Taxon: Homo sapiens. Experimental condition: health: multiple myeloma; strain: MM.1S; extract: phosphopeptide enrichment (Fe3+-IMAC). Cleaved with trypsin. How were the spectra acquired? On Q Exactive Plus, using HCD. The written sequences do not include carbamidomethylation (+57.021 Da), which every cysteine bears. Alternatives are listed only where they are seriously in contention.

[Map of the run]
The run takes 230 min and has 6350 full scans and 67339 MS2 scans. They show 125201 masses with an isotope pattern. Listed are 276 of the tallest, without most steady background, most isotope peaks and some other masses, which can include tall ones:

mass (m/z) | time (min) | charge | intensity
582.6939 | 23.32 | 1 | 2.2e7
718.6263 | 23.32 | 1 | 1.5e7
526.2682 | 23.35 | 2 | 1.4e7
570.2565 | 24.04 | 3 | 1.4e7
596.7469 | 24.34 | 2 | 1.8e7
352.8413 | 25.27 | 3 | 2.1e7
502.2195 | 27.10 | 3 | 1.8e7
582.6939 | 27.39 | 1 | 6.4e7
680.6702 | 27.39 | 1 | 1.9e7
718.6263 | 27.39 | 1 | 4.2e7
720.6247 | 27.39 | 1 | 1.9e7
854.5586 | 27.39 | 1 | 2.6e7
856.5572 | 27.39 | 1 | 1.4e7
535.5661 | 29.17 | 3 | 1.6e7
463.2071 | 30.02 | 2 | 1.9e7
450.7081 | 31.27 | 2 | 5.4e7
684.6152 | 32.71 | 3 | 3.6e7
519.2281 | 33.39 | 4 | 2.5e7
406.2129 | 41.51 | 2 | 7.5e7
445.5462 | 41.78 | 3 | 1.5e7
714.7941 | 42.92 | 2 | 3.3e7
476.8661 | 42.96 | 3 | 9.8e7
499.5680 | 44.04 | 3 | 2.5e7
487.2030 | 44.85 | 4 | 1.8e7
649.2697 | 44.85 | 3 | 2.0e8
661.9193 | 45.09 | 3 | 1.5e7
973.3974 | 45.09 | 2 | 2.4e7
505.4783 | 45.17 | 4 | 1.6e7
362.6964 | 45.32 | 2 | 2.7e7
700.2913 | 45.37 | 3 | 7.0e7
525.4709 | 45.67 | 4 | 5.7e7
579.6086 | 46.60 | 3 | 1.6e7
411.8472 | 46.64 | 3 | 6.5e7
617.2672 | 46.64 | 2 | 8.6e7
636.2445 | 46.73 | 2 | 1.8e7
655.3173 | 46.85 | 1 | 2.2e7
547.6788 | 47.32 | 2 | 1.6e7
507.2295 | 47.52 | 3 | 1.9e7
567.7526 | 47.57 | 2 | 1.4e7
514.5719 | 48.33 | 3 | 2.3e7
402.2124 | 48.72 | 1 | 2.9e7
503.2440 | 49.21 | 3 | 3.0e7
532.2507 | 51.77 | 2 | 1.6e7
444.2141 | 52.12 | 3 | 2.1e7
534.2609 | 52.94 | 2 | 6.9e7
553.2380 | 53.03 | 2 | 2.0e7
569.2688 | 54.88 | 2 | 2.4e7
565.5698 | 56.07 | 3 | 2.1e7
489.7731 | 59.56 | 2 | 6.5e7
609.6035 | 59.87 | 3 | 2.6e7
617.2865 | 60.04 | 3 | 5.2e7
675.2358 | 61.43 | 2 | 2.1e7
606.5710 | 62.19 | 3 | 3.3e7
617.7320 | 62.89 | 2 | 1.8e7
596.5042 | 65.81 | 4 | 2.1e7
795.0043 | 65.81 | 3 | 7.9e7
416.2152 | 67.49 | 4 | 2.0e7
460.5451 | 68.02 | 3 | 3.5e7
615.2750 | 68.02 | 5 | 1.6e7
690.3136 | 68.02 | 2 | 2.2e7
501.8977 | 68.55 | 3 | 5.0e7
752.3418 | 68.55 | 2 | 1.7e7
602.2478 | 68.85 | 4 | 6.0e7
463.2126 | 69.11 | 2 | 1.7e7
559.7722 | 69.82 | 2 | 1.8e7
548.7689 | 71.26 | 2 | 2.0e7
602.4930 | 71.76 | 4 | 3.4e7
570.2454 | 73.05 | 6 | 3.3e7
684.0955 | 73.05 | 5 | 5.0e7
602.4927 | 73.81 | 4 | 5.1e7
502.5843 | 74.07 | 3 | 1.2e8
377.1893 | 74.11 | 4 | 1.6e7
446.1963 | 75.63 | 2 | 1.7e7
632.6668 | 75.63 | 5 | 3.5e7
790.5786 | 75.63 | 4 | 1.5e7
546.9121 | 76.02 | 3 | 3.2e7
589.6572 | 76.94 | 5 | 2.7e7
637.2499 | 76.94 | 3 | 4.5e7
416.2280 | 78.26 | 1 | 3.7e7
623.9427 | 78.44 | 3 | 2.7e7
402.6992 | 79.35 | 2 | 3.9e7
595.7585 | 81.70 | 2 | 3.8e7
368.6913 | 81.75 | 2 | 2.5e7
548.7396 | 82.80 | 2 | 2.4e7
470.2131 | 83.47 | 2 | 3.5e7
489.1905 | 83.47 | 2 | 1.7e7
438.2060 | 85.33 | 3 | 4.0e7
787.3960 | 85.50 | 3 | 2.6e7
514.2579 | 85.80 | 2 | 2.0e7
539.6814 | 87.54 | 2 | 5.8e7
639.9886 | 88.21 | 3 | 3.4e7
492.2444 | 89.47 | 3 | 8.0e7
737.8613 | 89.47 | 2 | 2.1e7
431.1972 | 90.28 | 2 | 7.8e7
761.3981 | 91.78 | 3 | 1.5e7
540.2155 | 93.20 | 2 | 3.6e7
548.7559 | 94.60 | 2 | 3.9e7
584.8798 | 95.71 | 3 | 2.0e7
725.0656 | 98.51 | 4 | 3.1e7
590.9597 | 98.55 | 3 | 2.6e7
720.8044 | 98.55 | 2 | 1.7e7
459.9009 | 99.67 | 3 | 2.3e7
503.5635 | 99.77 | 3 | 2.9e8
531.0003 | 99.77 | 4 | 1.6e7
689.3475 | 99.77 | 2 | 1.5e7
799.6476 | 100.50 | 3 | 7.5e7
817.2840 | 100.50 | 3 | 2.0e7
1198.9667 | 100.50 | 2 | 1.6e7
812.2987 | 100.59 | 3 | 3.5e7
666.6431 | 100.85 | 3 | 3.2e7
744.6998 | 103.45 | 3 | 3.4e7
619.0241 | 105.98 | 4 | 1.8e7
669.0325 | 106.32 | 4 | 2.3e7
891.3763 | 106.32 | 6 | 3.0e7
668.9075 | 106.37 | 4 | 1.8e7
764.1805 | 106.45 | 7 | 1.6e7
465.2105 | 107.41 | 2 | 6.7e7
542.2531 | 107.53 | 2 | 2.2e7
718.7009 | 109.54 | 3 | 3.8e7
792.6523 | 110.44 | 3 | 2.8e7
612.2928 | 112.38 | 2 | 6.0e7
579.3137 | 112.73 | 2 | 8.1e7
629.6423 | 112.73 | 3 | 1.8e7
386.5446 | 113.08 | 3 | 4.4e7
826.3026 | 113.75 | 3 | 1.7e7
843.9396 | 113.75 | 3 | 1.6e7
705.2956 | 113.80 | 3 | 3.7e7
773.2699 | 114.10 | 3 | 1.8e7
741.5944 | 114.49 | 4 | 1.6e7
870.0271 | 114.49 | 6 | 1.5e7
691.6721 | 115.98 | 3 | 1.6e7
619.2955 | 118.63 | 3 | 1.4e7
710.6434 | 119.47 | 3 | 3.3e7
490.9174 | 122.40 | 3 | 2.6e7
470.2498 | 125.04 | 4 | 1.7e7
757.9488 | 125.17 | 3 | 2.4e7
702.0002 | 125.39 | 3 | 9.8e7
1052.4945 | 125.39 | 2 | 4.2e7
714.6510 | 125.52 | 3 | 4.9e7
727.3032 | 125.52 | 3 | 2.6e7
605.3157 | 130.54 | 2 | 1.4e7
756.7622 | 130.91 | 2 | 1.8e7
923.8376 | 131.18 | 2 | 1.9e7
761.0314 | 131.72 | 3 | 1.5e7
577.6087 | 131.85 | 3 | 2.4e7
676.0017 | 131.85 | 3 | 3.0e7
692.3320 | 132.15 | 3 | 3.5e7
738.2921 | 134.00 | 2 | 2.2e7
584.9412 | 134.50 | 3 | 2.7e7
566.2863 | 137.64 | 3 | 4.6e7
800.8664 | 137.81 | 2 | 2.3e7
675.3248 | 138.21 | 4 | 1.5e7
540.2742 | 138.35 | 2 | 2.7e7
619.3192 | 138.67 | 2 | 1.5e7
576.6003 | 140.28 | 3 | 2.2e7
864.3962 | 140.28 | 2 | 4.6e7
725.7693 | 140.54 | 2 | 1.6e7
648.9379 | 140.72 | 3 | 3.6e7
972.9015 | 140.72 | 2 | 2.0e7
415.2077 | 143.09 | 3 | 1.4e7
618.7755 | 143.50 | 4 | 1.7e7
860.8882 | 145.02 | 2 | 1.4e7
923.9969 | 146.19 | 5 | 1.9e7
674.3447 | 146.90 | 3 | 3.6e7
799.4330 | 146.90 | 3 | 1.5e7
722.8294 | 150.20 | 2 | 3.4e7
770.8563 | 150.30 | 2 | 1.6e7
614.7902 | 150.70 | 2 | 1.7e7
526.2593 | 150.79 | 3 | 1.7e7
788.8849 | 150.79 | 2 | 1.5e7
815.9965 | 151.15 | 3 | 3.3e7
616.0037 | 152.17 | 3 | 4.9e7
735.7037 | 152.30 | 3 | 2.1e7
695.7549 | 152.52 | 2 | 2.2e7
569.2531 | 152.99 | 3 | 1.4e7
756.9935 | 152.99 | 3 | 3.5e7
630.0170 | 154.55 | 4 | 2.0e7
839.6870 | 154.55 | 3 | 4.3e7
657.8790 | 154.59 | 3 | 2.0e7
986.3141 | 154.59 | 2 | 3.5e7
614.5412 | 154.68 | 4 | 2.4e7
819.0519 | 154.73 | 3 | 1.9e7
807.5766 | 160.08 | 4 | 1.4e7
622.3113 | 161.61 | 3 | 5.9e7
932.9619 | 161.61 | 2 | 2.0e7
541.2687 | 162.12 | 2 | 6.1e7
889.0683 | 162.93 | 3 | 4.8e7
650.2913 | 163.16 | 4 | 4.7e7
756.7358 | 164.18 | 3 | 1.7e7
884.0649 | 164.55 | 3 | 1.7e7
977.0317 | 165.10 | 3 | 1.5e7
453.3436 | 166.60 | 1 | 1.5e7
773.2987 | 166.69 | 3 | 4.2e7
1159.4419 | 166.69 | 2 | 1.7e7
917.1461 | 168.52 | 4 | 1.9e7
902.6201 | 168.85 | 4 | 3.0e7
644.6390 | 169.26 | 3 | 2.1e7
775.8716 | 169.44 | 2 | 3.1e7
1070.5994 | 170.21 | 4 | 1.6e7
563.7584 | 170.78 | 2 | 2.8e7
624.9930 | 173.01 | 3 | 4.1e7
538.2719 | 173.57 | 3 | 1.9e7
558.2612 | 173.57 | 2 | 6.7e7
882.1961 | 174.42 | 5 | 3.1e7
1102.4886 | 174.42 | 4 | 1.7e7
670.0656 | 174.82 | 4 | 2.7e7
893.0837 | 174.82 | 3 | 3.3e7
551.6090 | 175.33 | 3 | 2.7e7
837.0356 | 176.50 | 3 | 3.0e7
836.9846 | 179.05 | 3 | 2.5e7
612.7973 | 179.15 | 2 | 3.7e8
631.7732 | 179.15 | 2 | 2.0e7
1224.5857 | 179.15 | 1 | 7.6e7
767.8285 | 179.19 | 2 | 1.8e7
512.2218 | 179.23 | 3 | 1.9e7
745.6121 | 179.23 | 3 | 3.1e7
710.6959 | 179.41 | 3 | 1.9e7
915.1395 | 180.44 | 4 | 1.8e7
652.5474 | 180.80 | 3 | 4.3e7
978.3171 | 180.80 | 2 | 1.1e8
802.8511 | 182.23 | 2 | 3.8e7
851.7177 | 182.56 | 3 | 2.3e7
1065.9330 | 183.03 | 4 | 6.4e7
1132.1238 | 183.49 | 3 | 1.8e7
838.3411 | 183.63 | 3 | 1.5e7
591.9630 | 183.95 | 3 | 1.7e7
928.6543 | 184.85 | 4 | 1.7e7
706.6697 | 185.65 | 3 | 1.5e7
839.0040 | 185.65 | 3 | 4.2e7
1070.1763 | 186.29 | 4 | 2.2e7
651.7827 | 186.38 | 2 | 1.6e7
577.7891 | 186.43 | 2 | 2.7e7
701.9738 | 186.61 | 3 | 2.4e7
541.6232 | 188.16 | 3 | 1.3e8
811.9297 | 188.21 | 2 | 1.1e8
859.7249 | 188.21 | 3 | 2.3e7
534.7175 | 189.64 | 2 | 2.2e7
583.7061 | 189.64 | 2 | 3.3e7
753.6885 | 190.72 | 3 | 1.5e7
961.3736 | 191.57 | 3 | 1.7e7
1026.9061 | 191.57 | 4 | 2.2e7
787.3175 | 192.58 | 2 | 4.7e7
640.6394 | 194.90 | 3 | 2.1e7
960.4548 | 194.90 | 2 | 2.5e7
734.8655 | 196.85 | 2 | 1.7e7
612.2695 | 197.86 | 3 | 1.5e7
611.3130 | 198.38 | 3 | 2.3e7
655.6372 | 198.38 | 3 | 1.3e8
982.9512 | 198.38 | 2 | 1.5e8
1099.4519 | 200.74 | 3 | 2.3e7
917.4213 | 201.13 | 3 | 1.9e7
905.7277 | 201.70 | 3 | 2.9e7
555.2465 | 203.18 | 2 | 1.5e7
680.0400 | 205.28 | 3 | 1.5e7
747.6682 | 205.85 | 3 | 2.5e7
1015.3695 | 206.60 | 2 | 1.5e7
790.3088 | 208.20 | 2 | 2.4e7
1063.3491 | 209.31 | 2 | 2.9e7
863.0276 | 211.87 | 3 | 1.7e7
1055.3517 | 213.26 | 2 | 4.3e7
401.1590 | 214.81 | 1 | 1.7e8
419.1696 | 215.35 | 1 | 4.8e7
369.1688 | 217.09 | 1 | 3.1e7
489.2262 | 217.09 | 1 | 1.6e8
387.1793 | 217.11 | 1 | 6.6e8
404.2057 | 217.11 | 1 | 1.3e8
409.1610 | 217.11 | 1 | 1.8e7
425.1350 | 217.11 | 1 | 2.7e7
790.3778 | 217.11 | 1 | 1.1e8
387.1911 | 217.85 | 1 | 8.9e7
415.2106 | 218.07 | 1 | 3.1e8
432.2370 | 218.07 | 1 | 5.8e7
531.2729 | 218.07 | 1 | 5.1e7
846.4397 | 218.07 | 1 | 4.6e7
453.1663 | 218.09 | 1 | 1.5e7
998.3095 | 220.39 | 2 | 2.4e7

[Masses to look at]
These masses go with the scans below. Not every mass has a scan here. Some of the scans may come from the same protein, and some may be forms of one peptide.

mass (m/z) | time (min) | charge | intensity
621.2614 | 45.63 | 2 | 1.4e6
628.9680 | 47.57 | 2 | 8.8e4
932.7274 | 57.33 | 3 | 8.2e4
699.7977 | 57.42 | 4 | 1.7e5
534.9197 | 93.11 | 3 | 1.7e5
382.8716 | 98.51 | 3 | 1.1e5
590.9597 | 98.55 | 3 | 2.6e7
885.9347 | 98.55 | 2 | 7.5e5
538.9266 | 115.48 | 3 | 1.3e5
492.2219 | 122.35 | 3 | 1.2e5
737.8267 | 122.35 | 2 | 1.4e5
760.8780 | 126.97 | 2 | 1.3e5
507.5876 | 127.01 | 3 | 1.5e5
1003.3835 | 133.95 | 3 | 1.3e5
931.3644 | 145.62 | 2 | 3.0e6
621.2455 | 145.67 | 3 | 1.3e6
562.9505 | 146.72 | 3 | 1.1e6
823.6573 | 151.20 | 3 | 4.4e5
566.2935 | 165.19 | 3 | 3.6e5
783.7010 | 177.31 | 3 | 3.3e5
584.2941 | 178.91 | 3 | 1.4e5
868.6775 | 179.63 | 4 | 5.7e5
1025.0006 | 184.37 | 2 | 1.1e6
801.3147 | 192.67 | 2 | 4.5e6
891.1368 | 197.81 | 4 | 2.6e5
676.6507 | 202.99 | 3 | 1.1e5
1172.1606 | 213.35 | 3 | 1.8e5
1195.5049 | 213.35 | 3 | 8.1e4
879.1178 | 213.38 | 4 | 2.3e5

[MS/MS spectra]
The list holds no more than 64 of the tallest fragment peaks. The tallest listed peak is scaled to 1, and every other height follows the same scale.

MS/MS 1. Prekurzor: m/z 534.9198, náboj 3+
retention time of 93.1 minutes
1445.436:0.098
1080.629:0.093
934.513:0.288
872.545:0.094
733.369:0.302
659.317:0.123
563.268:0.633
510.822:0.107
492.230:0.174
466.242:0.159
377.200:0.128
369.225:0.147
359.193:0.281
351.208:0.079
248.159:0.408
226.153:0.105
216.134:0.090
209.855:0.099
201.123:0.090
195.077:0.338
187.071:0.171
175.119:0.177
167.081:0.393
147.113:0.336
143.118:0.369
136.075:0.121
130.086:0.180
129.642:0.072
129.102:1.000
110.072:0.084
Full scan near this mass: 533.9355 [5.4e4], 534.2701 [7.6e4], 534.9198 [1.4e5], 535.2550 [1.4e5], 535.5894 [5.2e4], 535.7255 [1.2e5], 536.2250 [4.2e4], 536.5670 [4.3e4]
Fragment annotation: {"147.113": "y1", "248.159": "y2", "377.200": "y3", "492.230": "y4", "563.268": "y5", "733.369": "y7", "216.134": "b2", "129.102": "y1-H2O", "130.086": "y1-NH3", "359.193": "y3-H2O", "659.317": "b6-H3PO4"}
ID: KSKS(ph)MDLGIADETK
Reliability: fairly confident, 85%
Also possible: KS(ph)KSMDLGIADETK - doubtful, 10%
Too few site-determining ions to place the modification firmly.

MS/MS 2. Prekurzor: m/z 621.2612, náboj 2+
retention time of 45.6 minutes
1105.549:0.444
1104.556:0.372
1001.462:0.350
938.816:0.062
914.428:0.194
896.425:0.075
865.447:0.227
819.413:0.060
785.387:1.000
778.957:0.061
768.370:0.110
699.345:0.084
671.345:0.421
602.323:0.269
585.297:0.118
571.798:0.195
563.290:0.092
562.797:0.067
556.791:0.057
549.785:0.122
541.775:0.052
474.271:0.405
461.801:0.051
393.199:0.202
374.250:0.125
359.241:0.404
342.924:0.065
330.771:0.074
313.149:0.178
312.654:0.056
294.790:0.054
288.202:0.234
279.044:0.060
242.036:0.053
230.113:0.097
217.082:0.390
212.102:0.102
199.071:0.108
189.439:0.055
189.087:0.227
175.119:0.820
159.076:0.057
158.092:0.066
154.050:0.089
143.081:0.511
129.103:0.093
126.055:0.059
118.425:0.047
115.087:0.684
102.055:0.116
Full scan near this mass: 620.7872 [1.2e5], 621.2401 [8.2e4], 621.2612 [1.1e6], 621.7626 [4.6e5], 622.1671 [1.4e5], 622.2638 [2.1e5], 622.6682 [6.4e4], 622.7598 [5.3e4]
Fragment annotation: {"175.119": "y1", "288.202": "y2", "359.241": "y3", "474.271": "y4", "602.323": "y5", "143.081": "b2", "230.113": "b3", "158.092": "y1-NH3", "585.297": "y5-NH3", "671.345": "y6-H3PO4", "785.387": "y7-H3PO4", "393.199": "y7-H3PO4^2", "914.428": "y8-H3PO4", "1001.462": "y9-H3PO4", "212.102": "b3-H2O", "115.087": "a2", "159.076": "AS internal", "189.087": "SE-CO internal", "199.071": "SE-H2O internal", "217.082": "SE internal", "102.055": "imm. E"}
ID: AASENS(ph)QDALR
Reliability: confident, 99%

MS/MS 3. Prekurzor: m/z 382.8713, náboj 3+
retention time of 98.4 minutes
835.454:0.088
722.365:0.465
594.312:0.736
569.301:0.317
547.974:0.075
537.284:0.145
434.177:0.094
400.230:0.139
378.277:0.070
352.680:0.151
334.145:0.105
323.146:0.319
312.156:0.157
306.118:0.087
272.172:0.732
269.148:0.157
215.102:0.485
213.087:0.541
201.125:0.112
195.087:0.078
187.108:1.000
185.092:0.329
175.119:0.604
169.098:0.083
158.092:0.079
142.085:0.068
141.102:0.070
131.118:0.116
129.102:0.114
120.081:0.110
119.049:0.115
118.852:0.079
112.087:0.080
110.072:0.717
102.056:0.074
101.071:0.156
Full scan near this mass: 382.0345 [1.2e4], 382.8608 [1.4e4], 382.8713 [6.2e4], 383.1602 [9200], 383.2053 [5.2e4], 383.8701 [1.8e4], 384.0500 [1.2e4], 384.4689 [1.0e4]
Fragment annotation: {"175.119": "y1", "272.172": "y2", "400.230": "y3", "537.284": "y4", "269.148": "y4^2", "594.312": "y5", "722.365": "y6", "835.454": "y7", "213.087": "b2", "312.156": "b3", "158.092": "y1-NH3", "185.092": "a2", "187.108": "DV-CO internal", "195.087": "GH internal", "215.102": "DV internal", "323.146": "QGH internal", "101.071": "imm. Q", "110.072": "imm. H", "112.087": "imm. R-NH3"}
ID: PDVIQGHQPR
Reliability: confident, 99%

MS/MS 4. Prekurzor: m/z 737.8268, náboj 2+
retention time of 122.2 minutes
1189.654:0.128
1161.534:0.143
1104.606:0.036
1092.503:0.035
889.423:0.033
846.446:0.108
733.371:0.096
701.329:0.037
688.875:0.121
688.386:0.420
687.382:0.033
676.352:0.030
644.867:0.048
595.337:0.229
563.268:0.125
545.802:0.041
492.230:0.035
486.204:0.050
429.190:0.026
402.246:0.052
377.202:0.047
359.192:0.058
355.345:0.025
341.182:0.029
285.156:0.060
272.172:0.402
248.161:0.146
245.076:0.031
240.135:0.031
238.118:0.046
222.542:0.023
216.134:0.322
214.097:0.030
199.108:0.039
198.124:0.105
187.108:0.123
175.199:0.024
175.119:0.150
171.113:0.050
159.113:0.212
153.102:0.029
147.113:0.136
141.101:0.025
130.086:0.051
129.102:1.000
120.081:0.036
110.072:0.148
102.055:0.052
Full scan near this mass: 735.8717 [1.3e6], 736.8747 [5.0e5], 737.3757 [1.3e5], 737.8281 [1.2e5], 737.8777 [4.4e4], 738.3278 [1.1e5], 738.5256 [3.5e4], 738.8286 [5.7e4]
Compared with scan 1, this peptide measures about 128.10 Da lighter. Recurring here: that scan's y1, y2, y3, y4, y5 and y7.
Fragment annotation: {"147.113": "y1", "248.161": "y2", "377.202": "y3", "492.230": "y4", "563.268": "y5", "676.352": "y6", "733.371": "y7", "216.134": "b2", "129.102": "y1-H2O", "130.086": "y1-NH3", "359.192": "y3-H2O", "1161.534": "y11-H3PO4", "198.124": "b2-H2O", "199.108": "b2-NH3", "285.156": "b3-H3PO4", "701.329": "b7-H3PO4", "102.055": "imm. E"}
ID: SKS(ph)MDLGIADETK
Reliability: confident, 99%

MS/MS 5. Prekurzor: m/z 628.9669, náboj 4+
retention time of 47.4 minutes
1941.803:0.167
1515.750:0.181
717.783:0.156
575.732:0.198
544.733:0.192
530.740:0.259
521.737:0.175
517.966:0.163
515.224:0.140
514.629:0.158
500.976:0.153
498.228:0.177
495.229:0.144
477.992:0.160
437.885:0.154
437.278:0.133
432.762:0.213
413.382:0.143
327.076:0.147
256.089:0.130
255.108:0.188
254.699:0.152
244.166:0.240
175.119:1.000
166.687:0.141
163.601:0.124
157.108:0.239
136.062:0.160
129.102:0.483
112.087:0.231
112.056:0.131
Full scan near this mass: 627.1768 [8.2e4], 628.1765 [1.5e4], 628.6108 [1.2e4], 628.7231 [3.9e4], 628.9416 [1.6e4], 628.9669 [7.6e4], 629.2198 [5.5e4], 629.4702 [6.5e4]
Fragment annotation: no ion series assigned
ID: none found

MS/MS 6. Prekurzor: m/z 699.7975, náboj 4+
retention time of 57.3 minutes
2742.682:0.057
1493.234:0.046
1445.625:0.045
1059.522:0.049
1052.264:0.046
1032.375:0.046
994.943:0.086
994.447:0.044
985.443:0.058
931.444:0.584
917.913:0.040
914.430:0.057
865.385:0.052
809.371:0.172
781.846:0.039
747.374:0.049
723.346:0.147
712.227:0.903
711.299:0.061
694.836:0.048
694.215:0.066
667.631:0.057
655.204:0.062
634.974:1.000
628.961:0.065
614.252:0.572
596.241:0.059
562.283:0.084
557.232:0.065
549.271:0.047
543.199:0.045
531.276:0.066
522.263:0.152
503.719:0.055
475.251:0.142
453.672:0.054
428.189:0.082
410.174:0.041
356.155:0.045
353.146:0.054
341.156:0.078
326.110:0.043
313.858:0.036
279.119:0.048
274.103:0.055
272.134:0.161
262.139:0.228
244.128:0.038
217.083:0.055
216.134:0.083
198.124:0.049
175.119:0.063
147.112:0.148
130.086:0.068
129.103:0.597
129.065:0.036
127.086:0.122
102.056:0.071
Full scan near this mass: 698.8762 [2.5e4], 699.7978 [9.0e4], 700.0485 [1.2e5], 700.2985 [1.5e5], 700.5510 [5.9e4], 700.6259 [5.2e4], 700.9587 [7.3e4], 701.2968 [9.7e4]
Fragment annotation: {"147.112": "y1", "262.139": "y2", "475.251": "y5", "562.283": "y6", "931.444": "y10", "1059.522": "y11", "694.836": "y15^2", "723.346": "y16^2", "809.371": "y18^2", "994.447": "y22^2", "272.134": "b2", "655.204": "b5", "712.227": "b6", "453.672": "b8^2", "129.103": "y1-H2O", "130.086": "y1-NH3", "244.128": "y2-H2O", "914.430": "y10-NH3", "985.443": "y22-H2O^2", "341.156": "b3-H3PO4", "428.189": "b4-H3PO4", "557.232": "b5-H3PO4", "279.119": "b5-H3PO4^2", "614.252": "b6-H3PO4", "694.215": "b6-H2O", "711.299": "b7-H3PO4", "356.155": "b7-H3PO4^2", "865.385": "b9-H3PO4", "1032.375": "b10-H2O", "198.124": "SK-H2O internal", "216.134": "SK internal", "217.083": "SE internal", "274.103": "SEG internal", "543.199": "PGSEGD internal", "102.056": "imm. E", "994.943": "y22^2 iso1"}
ID: RDS(ph)SEGPPGSEGDGGGQSKPSNASGGVDK
Reliability: leaning, 75%
Also possible: RDSS(ph)EGPPGSEGDGGGQSKPSNASGGVDK - doubtful, 25%
Too few site-determining ions to place the modification firmly.

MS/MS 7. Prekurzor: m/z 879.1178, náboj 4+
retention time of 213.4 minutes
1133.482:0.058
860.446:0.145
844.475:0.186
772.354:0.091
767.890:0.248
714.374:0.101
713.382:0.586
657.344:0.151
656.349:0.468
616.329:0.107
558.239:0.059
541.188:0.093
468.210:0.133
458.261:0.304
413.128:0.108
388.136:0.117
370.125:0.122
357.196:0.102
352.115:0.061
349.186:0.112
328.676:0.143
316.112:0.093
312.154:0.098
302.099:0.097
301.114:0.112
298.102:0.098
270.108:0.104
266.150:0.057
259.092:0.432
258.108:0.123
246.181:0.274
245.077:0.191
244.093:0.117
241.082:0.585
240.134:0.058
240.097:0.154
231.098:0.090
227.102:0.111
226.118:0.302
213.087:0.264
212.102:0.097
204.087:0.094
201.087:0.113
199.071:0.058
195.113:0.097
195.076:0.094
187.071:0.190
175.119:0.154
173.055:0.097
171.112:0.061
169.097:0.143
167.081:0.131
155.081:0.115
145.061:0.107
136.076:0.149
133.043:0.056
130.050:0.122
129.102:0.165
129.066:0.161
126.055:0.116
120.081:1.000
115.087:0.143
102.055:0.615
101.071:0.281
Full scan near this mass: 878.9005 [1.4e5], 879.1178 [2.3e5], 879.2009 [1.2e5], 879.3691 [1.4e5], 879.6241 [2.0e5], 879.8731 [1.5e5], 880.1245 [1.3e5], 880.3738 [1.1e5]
Fragment annotation: {"246.181": "y2", "458.261": "y4", "616.329": "y6", "713.382": "y7", "357.196": "y7^2", "860.446": "y8", "171.112": "b2", "129.102": "y1-H2O", "312.154": "PDV internal", "370.125": "EEE-H2O internal", "388.136": "EEE internal", "468.210": "PSAPD internal", "558.239": "PETTE internal", "102.055": "imm. E", "120.081": "imm. F", "133.043": "imm. C(cam)"}
ID: IGFPETTEEELEEIAS(ph)ENS(ph)DCIFPSAPDVK
Reliability: doubtful, 20%
Also possible: IGFPET(ph)TEEELEEIAS(ph)ENSDCIFPSAPDVK - doubtful, 10%; IGFPETT(ph)EEELEEIAS(ph)ENSDCIFPSAPDVK - doubtful, 10%; IGFPET(ph)TEEELEEIASENS(ph)DCIFPSAPDVK - doubtful, 10%
Too few site-determining ions to place the modification firmly.

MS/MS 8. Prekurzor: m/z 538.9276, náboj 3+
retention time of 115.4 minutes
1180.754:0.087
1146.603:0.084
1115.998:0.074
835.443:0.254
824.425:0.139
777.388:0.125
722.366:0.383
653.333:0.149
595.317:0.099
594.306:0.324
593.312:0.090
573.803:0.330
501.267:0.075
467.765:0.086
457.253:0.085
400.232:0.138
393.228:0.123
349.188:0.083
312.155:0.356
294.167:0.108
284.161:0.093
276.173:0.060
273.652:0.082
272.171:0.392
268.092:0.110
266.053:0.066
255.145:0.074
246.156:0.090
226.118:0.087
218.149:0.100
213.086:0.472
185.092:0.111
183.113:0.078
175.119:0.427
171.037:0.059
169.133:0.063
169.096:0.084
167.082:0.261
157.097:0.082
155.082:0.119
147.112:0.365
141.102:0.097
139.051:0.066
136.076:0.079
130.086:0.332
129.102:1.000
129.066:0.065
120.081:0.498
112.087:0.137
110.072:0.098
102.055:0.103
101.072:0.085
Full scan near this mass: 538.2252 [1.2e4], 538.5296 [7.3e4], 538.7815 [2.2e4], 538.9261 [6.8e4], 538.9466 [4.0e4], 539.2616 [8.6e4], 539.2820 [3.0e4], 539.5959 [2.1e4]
Compared with scan 3, this peptide measures about 468.17 Da heavier. Recurring here: scan 3's y1, y2, y3, y5, y6 and y7.
Fragment annotation: {"175.119": "y1", "272.171": "y2", "400.232": "y3", "594.306": "y5", "722.366": "y6", "835.443": "y7", "467.765": "y8^2", "1146.603": "y10", "573.803": "y10^2", "255.145": "y2-NH3", "183.113": "b2-H3PO4", "284.161": "b3-H3PO4", "312.155": "PDV internal", "101.072": "imm. Q", "110.072": "imm. H", "112.087": "imm. R-NH3"}
ID: LS(ph)TSPDVIQGHQPR
Reliability: leaning, 70%
Also possible: LSTS(ph)PDVIQGHQPR - doubtful, 20%; LST(ph)SPDVIQGHQPR - doubtful, 5%
Too few site-determining ions to place the modification firmly.

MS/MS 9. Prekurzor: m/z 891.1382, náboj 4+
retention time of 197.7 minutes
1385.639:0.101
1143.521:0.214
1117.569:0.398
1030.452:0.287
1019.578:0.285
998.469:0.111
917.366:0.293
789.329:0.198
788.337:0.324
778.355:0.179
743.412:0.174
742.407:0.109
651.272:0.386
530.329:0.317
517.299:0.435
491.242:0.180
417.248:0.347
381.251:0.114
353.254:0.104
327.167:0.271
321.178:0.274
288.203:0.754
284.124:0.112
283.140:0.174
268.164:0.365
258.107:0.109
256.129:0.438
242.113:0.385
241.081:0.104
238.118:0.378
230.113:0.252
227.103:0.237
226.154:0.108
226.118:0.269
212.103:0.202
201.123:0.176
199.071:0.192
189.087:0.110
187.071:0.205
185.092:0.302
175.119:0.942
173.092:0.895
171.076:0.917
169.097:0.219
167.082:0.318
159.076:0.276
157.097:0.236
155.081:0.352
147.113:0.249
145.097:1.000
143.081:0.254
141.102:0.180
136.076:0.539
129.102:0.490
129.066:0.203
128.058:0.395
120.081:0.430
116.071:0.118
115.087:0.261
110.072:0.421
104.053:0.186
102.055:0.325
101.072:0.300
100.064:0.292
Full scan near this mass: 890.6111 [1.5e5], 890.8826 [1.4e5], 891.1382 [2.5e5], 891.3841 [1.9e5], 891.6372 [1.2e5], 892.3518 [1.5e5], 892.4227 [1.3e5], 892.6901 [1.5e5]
Fragment annotation: no ion series assigned
ID: unassigned

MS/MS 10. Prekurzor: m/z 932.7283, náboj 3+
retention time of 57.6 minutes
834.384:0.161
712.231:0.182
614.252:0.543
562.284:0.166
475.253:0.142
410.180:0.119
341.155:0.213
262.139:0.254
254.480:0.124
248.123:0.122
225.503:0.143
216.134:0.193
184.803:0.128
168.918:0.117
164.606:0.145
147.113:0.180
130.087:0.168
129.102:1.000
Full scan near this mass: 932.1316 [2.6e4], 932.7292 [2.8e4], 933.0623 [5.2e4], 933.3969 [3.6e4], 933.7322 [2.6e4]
Fragment annotation: {"147.113": "y1", "262.139": "y2", "475.253": "y5", "562.284": "y6", "712.231": "b6", "129.102": "y1-H2O", "130.087": "y1-NH3", "341.155": "b3-H3PO4", "614.252": "b6-H3PO4", "216.134": "SK internal"}
ID: RDS(ph)SEGPPGSEGDGGGQSKPSNASGGVDK
Reliability: tentative, 60%
Also possible: RDSS(ph)EGPPGSEGDGGGQSKPSNASGGVDK - doubtful, 30%
Too few site-determining ions to place the modification firmly.

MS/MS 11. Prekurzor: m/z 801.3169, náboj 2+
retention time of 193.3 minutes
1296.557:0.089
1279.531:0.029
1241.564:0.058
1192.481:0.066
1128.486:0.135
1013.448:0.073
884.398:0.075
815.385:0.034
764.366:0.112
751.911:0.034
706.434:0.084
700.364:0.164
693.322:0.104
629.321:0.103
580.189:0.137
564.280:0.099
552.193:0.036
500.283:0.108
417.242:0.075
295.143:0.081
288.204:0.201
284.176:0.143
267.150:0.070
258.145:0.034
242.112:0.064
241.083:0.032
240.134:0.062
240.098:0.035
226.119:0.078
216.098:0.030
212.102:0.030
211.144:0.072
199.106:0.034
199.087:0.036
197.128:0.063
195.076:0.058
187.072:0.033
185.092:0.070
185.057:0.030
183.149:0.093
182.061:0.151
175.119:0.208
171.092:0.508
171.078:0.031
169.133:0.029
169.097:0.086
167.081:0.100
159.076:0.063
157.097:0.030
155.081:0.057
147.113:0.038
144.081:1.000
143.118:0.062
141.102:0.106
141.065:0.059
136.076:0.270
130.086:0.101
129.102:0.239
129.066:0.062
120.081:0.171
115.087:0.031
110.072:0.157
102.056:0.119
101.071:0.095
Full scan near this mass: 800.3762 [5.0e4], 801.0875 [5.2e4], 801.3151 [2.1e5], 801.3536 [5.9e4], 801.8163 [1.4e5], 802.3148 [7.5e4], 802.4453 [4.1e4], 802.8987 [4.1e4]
Fragment annotation: no ion series assigned
ID: unknown

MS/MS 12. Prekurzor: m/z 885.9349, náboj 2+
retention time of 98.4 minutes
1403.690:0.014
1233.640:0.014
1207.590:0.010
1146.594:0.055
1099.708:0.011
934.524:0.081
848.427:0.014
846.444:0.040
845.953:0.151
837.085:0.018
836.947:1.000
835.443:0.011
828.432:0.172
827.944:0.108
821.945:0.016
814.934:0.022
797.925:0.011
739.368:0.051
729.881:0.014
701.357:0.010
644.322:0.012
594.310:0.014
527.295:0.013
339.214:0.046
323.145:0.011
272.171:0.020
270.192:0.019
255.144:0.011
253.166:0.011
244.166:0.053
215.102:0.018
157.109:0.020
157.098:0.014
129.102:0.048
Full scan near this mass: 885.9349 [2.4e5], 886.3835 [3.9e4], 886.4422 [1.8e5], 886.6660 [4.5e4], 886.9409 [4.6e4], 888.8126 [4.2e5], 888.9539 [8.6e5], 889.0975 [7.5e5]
Compared with scan 3, the neutral mass is about 624.26 Da heavier. Recurring here: that scan's y2, y5 and y7.
Fragment annotation: {"272.171": "y2", "594.310": "y5", "835.443": "y7", "934.524": "y8", "1146.594": "y10", "1233.640": "y11", "270.192": "b2", "157.109": "y1-H2O", "255.144": "y2-NH3", "1403.690": "y13-H3PO4", "253.166": "b2-NH3", "339.214": "b3-H3PO4", "527.295": "b5-H3PO4", "739.368": "b7-H3PO4", "701.357": "b13-H3PO4^2", "836.947": "prec-H3PO4^2", "215.102": "DV internal", "323.145": "QGH internal"}
ID: RLS(ph)TSPDVIQGHQPR
Reliability: leaning, 80%
Also possible: RLSTS(ph)PDVIQGHQPR - doubtful, 10%; RLST(ph)SPDVIQGHQPR - doubtful, 5%
Too few site-determining ions to place the modification firmly.

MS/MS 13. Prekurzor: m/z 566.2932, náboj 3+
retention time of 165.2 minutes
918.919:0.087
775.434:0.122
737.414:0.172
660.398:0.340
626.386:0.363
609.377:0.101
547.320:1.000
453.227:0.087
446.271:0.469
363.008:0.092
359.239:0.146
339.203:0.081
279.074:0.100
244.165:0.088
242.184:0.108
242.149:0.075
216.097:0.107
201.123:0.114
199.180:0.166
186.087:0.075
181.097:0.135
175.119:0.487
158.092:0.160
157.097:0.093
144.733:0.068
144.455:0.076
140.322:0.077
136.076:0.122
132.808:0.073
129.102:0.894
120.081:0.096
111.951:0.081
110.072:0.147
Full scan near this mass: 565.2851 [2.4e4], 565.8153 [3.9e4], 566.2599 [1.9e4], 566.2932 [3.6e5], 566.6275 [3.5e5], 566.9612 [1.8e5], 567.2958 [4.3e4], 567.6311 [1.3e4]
Fragment annotation: {"175.119": "y1", "359.239": "y3", "446.271": "y4", "547.320": "y5", "660.398": "y6", "775.434": "y7", "242.184": "b2", "158.092": "y1-NH3", "609.377": "b6-H3PO4", "186.087": "NA internal", "201.123": "SL internal", "216.097": "NT internal"}
ID: LKS(ph)LNANTDITSLAR
Reliability: fairly confident, 85%
Also possible: LKSLNANT(ph)DITSLAR - doubtful, 10%
Too few site-determining ions to place the modification firmly.

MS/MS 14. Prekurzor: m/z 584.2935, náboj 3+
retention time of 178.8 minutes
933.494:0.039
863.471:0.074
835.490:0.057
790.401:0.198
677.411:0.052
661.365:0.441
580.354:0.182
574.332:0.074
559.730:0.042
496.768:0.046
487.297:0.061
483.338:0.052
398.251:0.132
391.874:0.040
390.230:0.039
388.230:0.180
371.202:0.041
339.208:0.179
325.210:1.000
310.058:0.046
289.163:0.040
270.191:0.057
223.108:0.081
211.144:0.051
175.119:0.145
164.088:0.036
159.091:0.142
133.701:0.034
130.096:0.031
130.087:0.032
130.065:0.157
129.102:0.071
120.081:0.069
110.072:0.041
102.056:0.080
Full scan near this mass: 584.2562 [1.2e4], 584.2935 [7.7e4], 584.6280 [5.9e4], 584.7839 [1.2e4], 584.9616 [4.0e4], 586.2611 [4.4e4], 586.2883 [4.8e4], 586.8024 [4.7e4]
Fragment annotation: {"175.119": "y1", "289.163": "y2", "388.230": "y3", "487.297": "y4", "574.332": "y5", "661.365": "y6", "790.401": "y7", "270.191": "b2", "398.251": "b3", "371.202": "y3-NH3", "580.354": "b5-H3PO4", "677.411": "b6-H3PO4", "339.208": "b6-H3PO4^2", "496.768": "b8-H3PO4^2", "102.056": "imm. E", "159.091": "imm. W"}
ID: RLQLS(ph)PWESSVVNR
Reliability: confident, 99%

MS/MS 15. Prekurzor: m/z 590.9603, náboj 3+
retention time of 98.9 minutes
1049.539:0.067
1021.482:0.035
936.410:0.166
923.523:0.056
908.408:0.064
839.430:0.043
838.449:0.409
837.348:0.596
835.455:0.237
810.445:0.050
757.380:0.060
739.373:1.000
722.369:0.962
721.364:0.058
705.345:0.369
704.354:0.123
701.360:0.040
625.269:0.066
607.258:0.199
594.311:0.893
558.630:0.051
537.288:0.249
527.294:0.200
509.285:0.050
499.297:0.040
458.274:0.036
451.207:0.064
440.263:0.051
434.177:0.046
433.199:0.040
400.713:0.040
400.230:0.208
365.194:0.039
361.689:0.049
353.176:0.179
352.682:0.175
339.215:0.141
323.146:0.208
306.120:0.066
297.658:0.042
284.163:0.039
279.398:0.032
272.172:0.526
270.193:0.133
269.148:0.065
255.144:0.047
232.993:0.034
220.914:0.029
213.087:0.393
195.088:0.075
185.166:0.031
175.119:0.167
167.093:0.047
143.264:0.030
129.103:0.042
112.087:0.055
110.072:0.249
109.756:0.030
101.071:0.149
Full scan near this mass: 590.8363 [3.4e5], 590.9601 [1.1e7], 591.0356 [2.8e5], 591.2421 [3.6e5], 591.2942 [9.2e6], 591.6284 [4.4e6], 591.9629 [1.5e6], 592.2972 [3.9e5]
Against scan 3, this peptide measures about 624.27 Da heavier. Shared peaks include scan 3's y1, y2, y3, y4, y4^2, y5, y6 and y7. Shifted by that mass: scan 3's b2 to 837.348 (b7 here), b3 to 936.410 (b8 here).
Fragment annotation: {"175.119": "y1", "272.172": "y2", "400.230": "y3", "537.288": "y4", "269.148": "y4^2", "594.311": "y5", "297.658": "y5^2", "722.369": "y6", "361.689": "y6^2", "835.455": "y7", "1049.539": "y9", "270.193": "b2", "458.274": "b4", "625.269": "b5", "837.348": "b7", "936.410": "b8", "255.144": "y2-NH3", "705.345": "y6-NH3", "353.176": "y6-NH3^2", "339.215": "b3-H2O", "440.263": "b4-H2O", "527.294": "b5-H3PO4", "607.258": "b5-H2O", "739.373": "b7-H3PO4", "838.449": "b8-H3PO4", "701.360": "b13-H3PO4^2", "167.093": "GH-CO internal", "195.088": "GH internal", "213.087": "PD internal", "323.146": "QGH internal", "451.207": "QGHQ internal", "101.071": "imm. Q", "110.072": "imm. H", "112.087": "imm. R-NH3"}
ID: RLSTS(ph)PDVIQGHQPR
Reliability: leaning, 70%
Also possible: RLS(ph)TSPDVIQGHQPR - doubtful, 25%
Too few site-determining ions to place the modification firmly.

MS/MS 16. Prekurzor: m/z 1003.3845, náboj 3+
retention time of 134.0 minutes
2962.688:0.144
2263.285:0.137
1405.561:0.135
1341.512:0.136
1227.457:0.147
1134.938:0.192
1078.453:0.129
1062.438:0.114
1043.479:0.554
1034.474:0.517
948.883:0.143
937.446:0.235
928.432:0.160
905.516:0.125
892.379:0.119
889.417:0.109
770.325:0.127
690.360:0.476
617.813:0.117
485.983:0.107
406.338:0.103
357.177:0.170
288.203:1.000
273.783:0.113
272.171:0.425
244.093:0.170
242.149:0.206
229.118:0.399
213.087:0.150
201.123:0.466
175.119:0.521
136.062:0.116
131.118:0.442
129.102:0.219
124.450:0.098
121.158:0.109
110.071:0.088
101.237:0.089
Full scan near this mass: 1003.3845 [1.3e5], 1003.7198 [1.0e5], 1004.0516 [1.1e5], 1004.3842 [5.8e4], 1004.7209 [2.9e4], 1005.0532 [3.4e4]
Fragment annotation: {"175.119": "y1", "288.203": "y2", "892.379": "y7", "1078.453": "y9", "948.883": "y16^2", "1134.938": "y19^2", "229.118": "b2", "1341.512": "y23-H3PO4^2", "201.123": "a2"}
ID: VETQS(ph)DEENGRACEMNGEECAEDLR
Reliability: tentative, 60%
Also possible: VET(ph)QSDEENGRACEMNGEECAEDLR - doubtful, 30%
Too few site-determining ions to place the modification firmly.

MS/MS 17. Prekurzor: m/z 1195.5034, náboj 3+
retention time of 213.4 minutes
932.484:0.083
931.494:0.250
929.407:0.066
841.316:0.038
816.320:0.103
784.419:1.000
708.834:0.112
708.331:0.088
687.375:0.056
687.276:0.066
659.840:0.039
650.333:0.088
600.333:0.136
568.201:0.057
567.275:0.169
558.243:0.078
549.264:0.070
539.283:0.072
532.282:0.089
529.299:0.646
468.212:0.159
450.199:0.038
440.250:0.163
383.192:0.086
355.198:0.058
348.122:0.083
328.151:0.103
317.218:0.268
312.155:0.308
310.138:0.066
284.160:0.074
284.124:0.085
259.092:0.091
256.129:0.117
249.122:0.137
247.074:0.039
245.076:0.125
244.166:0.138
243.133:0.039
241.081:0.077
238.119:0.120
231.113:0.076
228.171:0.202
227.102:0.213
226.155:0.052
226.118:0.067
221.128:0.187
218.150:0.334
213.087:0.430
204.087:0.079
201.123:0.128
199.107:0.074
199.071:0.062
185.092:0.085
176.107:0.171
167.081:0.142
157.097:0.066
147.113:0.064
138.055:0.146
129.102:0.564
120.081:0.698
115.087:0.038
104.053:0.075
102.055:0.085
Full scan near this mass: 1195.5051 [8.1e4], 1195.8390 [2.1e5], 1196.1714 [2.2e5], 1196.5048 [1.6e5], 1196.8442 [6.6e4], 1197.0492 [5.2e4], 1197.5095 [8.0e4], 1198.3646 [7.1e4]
Fragment annotation: {"218.150": "y2", "317.218": "y3", "529.299": "y5", "600.333": "y6", "687.375": "y7", "784.419": "y8", "931.494": "y9", "201.123": "y2-NH3", "238.119": "PSA-H2O internal", "256.129": "PSA internal", "284.124": "APD internal", "312.155": "PDV internal", "383.192": "APDV internal", "440.250": "PDVK internal", "468.212": "PSAPD internal", "567.275": "PSAPDV internal", "102.055": "imm. E", "120.081": "imm. F"}
ID: IGFPET(ph)TEEELEEIASENS(ph)DCIFPSAPDVKA
Reliability: doubtful, 20%
Also possible: IGFPETT(ph)EEELEEIASENS(ph)DCIFPSAPDVKA - doubtful, 15%; IGFPET(ph)TEEELEEIAS(ph)ENSDCIFPSAPDVKA - doubtful, 10%; IGFPETT(ph)EEELEEIAS(ph)ENSDCIFPSAPDVKA - doubtful, 5%
Too few site-determining ions to place the modification firmly.

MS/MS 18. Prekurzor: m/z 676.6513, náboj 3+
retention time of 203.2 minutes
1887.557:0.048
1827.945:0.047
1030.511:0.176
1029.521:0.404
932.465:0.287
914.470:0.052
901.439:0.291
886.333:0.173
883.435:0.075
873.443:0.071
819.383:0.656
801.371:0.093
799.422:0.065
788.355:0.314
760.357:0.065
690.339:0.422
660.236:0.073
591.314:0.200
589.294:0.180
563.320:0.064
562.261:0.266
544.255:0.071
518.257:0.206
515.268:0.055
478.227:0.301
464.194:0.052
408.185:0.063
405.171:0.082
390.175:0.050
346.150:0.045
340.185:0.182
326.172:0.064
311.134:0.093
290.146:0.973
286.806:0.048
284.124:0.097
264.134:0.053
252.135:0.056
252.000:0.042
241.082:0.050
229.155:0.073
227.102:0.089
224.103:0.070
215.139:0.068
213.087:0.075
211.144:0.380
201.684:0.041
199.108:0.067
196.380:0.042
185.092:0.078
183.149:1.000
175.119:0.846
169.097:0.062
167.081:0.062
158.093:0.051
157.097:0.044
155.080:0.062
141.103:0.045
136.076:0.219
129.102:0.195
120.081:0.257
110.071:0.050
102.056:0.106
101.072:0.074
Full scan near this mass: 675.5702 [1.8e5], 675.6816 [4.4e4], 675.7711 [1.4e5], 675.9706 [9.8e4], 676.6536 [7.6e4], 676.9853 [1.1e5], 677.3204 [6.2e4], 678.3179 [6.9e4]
Fragment annotation: {"175.119": "y1", "290.146": "y2", "405.171": "y3", "518.257": "y4", "589.294": "y5", "690.339": "y6", "819.383": "y7", "932.465": "y8", "1029.521": "y9", "515.268": "y9^2", "185.092": "b2", "660.236": "b7", "886.333": "b9", "158.093": "y1-NH3", "801.371": "y7-H2O", "873.443": "y17-H3PO4^2", "167.081": "b2-H2O", "224.103": "b3-H2O", "311.134": "b4-H3PO4", "408.185": "b5-H3PO4", "562.261": "b7-H3PO4", "788.355": "b9-H3PO4", "901.439": "b10-H3PO4", "157.097": "a2", "155.080": "PG internal", "183.149": "LP-CO internal", "199.108": "PE-CO internal", "211.144": "LP internal", "227.102": "PE internal", "252.135": "PPG internal", "284.124": "GPE internal", "340.185": "PEL internal", "478.227": "PPGPE internal", "591.314": "PPGPEL internal", "102.056": "imm. E"}
ID: SPGS(ph)PPGPELPIETALDDR
Reliability: leaning, 80%
Also possible: S(ph)PGSPPGPELPIETALDDR - doubtful, 15%
Too few site-determining ions to place the modification firmly.

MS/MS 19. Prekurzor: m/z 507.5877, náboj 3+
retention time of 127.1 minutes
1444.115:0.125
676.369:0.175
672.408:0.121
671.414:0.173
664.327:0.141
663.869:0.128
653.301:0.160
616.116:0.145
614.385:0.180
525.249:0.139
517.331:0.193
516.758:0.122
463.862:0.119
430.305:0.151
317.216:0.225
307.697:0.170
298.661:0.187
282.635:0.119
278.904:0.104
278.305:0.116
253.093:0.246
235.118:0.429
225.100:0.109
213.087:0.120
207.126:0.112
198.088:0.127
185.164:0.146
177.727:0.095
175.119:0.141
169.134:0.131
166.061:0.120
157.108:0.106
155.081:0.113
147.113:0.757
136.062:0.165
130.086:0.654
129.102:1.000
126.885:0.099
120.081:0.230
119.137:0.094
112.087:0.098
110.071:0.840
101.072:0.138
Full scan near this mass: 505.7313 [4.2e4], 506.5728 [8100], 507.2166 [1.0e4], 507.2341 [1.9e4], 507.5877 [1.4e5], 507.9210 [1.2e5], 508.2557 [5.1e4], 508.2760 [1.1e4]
Fragment annotation: {"147.113": "y1", "317.216": "y3", "430.305": "y4", "517.331": "y5", "614.385": "y6", "307.697": "y6^2", "671.414": "y7", "129.102": "y1-H2O", "130.086": "y1-NH3", "676.369": "y14-H3PO4^2", "198.088": "b3-H3PO4", "653.301": "b7-H3PO4", "101.072": "a2", "112.087": "imm. R-NH3"}
ID: AGS(ph)PSRDVGPSLGLK
Reliability: fairly confident, 95%

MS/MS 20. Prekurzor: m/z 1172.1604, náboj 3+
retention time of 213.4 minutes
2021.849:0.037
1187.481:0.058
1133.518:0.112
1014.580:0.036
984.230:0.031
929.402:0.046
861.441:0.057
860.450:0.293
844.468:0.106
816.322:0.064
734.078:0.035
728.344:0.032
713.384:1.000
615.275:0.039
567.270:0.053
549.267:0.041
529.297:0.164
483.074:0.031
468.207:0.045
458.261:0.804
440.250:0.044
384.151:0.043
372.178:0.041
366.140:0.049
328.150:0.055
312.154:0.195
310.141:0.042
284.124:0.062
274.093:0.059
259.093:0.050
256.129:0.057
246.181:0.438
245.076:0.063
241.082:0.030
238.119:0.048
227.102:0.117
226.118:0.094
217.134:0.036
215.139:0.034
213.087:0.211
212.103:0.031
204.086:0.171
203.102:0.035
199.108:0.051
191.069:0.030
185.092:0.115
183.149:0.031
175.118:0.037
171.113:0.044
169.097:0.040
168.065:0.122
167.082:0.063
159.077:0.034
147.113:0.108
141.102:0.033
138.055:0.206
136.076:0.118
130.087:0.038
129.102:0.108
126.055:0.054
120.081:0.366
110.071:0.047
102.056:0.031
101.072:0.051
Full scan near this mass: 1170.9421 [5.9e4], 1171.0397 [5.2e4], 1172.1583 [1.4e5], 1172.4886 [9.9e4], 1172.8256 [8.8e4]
Fragment annotation: {"147.113": "y1", "246.181": "y2", "458.261": "y4", "529.297": "y5", "713.384": "y7", "860.450": "y8", "171.113": "b2", "129.102": "y1-H2O", "130.087": "y1-NH3", "440.250": "y4-H2O", "141.102": "AP-CO internal", "159.077": "SA internal", "167.082": "PS-H2O internal", "169.097": "AP internal", "185.092": "PS internal", "199.108": "PE-CO internal", "203.102": "TT internal", "213.087": "PD internal", "227.102": "PE internal", "238.119": "PSA-H2O internal", "241.082": "EE-H2O internal", "256.129": "PSA internal", "259.093": "EE internal", "284.124": "APD internal", "310.141": "PET-H2O internal", "312.154": "PDV internal", "328.150": "PET internal", "372.178": "EEL internal", "468.207": "PSAPD internal", "102.056": "imm. E", "120.081": "imm. F"}
ID: IGFPETTEEELEEIAS(ph)ENS(ph)DCIFPSAPDVK as its M+1 isotope
Reliability: tentative, 50%
Also possible: IGFPET(ph)TEEELEEIASENS(ph)DCIFPSAPDVK as its M+1 isotope - doubtful, 15%; IGFPETT(ph)EEELEEIASENS(ph)DCIFPSAPDVK as its M+1 isotope - doubtful, 15%; IGFPET(ph)TEEELEEIAS(ph)ENSDCIFPSAPDVK as its M+1 isotope - doubtful, 5%
Too few site-determining ions to place the modification firmly.

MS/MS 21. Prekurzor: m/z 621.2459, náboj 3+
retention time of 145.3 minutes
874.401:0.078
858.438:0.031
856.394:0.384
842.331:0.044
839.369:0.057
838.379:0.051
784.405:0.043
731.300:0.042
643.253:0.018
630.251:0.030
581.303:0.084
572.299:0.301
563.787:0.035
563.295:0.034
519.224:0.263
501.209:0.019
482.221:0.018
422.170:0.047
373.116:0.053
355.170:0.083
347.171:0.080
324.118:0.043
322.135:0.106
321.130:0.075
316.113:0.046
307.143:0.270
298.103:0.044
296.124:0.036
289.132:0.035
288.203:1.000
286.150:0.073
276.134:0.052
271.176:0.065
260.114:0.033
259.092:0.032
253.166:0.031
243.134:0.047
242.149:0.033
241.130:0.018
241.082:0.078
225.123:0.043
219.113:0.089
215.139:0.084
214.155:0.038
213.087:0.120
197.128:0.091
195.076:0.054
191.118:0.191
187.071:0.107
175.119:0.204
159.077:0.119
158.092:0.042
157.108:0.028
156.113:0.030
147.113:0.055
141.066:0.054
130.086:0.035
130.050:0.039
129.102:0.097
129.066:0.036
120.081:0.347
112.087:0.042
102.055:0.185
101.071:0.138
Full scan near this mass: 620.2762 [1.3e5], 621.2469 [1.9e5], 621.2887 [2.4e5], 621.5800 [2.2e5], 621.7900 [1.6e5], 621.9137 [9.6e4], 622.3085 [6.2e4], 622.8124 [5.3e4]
Fragment annotation: {"147.113": "y1", "307.143": "y2", "422.170": "y3", "519.224": "y4", "260.114": "y4^2", "219.113": "b2", "347.171": "b3", "129.102": "y1-H2O", "130.086": "y1-NH3", "289.132": "y2-H2O", "501.209": "y4-H2O", "630.251": "y5-H2O", "731.300": "y6-H3PO4", "191.118": "a2", "298.103": "EEG-H2O internal", "316.113": "EEG internal", "373.116": "PDC internal", "101.071": "imm. Q", "102.055": "imm. E", "120.081": "imm. F"}
ID: AFQLEEGEET(ph)EPDCK
Reliability: confident, 99%

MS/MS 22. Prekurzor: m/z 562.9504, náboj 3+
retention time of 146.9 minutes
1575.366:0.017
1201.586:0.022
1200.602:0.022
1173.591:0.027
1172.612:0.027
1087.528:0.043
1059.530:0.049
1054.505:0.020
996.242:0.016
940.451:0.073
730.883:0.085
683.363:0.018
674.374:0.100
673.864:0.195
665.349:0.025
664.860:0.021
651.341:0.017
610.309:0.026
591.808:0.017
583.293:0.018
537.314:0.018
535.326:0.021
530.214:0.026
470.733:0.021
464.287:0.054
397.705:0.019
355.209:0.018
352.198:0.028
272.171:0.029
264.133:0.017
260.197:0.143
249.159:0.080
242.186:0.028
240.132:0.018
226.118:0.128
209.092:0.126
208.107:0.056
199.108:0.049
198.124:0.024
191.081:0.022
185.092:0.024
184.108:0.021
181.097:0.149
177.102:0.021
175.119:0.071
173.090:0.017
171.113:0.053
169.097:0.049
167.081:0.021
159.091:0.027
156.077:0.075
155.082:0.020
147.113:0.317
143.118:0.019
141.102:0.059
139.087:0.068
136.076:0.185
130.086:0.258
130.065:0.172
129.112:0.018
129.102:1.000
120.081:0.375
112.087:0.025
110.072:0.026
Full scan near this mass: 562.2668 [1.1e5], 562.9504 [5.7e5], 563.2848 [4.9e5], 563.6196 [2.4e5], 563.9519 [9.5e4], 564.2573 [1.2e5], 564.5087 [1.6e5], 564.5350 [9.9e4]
Fragment annotation: {"147.113": "y1", "260.197": "y2", "464.287": "y4", "535.326": "y5", "129.102": "y1-H2O", "130.086": "y1-NH3", "242.186": "y2-H2O", "673.864": "y12-H3PO4^2", "730.883": "y13-H3PO4^2", "226.118": "b2-NH3", "591.808": "b11-H3PO4^2", "665.349": "b12-H3PO4^2", "355.209": "PTR internal", "112.087": "imm. R-NH3", "120.081": "imm. F", "129.112": "imm. R", "159.091": "imm. W"}
ID: KNPTRWS(ph)TTAGFLK
Reliability: tentative, 40%
Also possible: KNPTRWST(ph)TAGFLK - doubtful, 30%; KNPTRWSTT(ph)AGFLK - doubtful, 20%; KNPT(ph)RWSTTAGFLK - doubtful, 10%
Too few site-determining ions to place the modification firmly.

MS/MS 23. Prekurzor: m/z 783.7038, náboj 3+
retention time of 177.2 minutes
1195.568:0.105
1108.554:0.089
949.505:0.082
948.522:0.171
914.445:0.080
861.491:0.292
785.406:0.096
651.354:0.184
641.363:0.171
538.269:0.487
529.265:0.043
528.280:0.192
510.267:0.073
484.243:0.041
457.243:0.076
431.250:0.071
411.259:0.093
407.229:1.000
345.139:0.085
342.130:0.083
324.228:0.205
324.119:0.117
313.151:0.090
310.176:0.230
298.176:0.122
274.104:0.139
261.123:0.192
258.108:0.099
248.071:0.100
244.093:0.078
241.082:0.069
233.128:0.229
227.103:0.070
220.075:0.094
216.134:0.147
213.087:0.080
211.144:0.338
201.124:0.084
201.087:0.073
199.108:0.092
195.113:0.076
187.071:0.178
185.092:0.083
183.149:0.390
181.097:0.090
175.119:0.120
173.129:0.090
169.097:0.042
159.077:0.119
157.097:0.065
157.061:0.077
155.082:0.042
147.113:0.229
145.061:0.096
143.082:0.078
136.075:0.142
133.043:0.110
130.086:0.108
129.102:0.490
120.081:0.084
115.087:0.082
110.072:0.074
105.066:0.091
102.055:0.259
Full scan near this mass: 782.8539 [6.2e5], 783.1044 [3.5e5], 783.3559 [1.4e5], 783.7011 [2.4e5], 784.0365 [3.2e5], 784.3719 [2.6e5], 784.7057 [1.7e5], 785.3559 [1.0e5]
Fragment annotation: {"147.113": "y1", "310.176": "y2", "407.229": "y3", "538.269": "y4", "651.354": "y5", "861.491": "y7", "431.250": "y7^2", "948.522": "y8", "1108.554": "y9", "216.134": "b2", "129.102": "y1-H2O", "130.086": "y1-NH3", "261.123": "y4-NH3^2", "199.108": "b2-NH3", "143.082": "b3-H3PO4^2", "457.243": "b5-H3PO4", "528.280": "b6-H3PO4", "641.363": "b7-H3PO4", "145.061": "SG internal", "157.097": "SP-CO internal", "159.077": "AS internal", "173.129": "LS-CO internal", "183.149": "PI-CO internal", "185.092": "SP internal", "187.071": "GE internal", "201.087": "EA internal", "201.124": "LS internal", "211.144": "PI internal", "220.075": "SC-CO internal", "248.071": "SC internal", "258.108": "GEA internal", "274.104": "SGE internal", "298.176": "SPI internal", "324.228": "PII internal", "345.139": "SGEA internal", "411.259": "SPII internal", "102.055": "imm. E", "133.043": "imm. C(cam)", "136.075": "imm. Y"}
ID: SKS(ph)TAALSGEAASCSPIIMPYK
Reliability: tentative, 60%
Also possible: SKST(ph)AALSGEAASCSPIIMPYK - doubtful, 30%
Too few site-determining ions to place the modification firmly.

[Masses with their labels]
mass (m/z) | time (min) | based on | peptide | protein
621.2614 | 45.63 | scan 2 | AASENS(ph)QDALR | IKZF1
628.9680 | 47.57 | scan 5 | unlabelled | -
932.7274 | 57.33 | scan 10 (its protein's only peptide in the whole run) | RDS(ph)SEGPPGSEGDGGGQSKPSNASGGVDK (site uncertain) | SNRK (rests on one peptide)
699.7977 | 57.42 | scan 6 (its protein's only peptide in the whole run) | RDS(ph)SEGPPGSEGDGGGQSKPSNASGGVDK (site uncertain) | SNRK (rests on one peptide)
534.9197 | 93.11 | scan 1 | KSKS(ph)MDLGIADETK (site uncertain) | PARD3
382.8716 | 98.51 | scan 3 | PDVIQGHQPR | UBE2J1
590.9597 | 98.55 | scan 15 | RLSTS(ph)PDVIQGHQPR (site uncertain) | UBE2J1
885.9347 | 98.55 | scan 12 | RLS(ph)TSPDVIQGHQPR (site uncertain) | UBE2J1
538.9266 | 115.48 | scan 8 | LS(ph)TSPDVIQGHQPR (site uncertain) | UBE2J1
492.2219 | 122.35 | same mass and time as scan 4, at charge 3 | SKS(ph)MDLGIADETK | PARD3
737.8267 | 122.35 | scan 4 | SKS(ph)MDLGIADETK | PARD3
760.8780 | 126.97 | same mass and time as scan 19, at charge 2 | AGS(ph)PSRDVGPSLGLK | PARD3
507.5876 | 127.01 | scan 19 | AGS(ph)PSRDVGPSLGLK | PARD3
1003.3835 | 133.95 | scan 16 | VETQS(ph)DEENGRACEMNGEECAEDLR (site uncertain) | IKZF1
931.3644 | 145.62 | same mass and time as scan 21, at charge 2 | AFQLEEGEET(ph)EPDCK | COIL
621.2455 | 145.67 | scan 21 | AFQLEEGEET(ph)EPDCK | COIL
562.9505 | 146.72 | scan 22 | KNPTRWS(ph)TTAGFLK (site uncertain) | PARD3
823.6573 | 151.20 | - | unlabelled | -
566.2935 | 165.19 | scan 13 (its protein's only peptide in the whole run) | LKS(ph)LNANTDITSLAR (site uncertain) | KIFAP3 (rests on one peptide)
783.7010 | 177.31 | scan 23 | SKS(ph)TAALSGEAASCSPIIMPYK (site uncertain) | MAP7
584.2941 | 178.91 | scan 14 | RLQLS(ph)PWESSVVNR | MAP7
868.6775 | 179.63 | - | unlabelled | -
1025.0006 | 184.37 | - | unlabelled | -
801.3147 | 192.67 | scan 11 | unlabelled | -
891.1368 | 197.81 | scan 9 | unlabelled | -
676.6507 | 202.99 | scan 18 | SPGS(ph)PPGPELPIETALDDR (site uncertain) | PARD3
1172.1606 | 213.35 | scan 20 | IGFPETTEEELEEIAS(ph)ENS(ph)DCIFPSAPDVK as its M+1 isotope (site uncertain) | STRAP
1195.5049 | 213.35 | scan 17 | IGFPET(ph)TEEELEEIASENS(ph)DCIFPSAPDVKA (only a guess) | STRAP, if the peptide is right
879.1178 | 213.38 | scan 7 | IGFPETTEEELEEIAS(ph)ENS(ph)DCIFPSAPDVK (only a guess) | STRAP, if the peptide is right

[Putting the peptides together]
- Scans 1, 4, 18, 19 and 22: 5 peptides of Partitioning defective 3 homolog (PARD3, Q8TEW0). These scans cover residues 168-181, 692-710, 849-862 and 871-885 of its 1356 residues.
- Scans 2 and 16: 2 peptides of DNA-binding protein Ikaros (IKZF1, Q13422). These scans cover residues 59-83 and 440-450 of its 519 residues.
- Scans 3, 8, 12 and 15: 3 peptides of Ubiquitin-conjugating enzyme E2 J1 (UBE2J1, Q9Y385). These scans cover residues 264-278 of its 318 residues.
- Scans 14 and 23: 2 peptides of Ensconsin (MAP7, Q14244). These scans cover residues 215-228 and 240-261 of its 749 residues.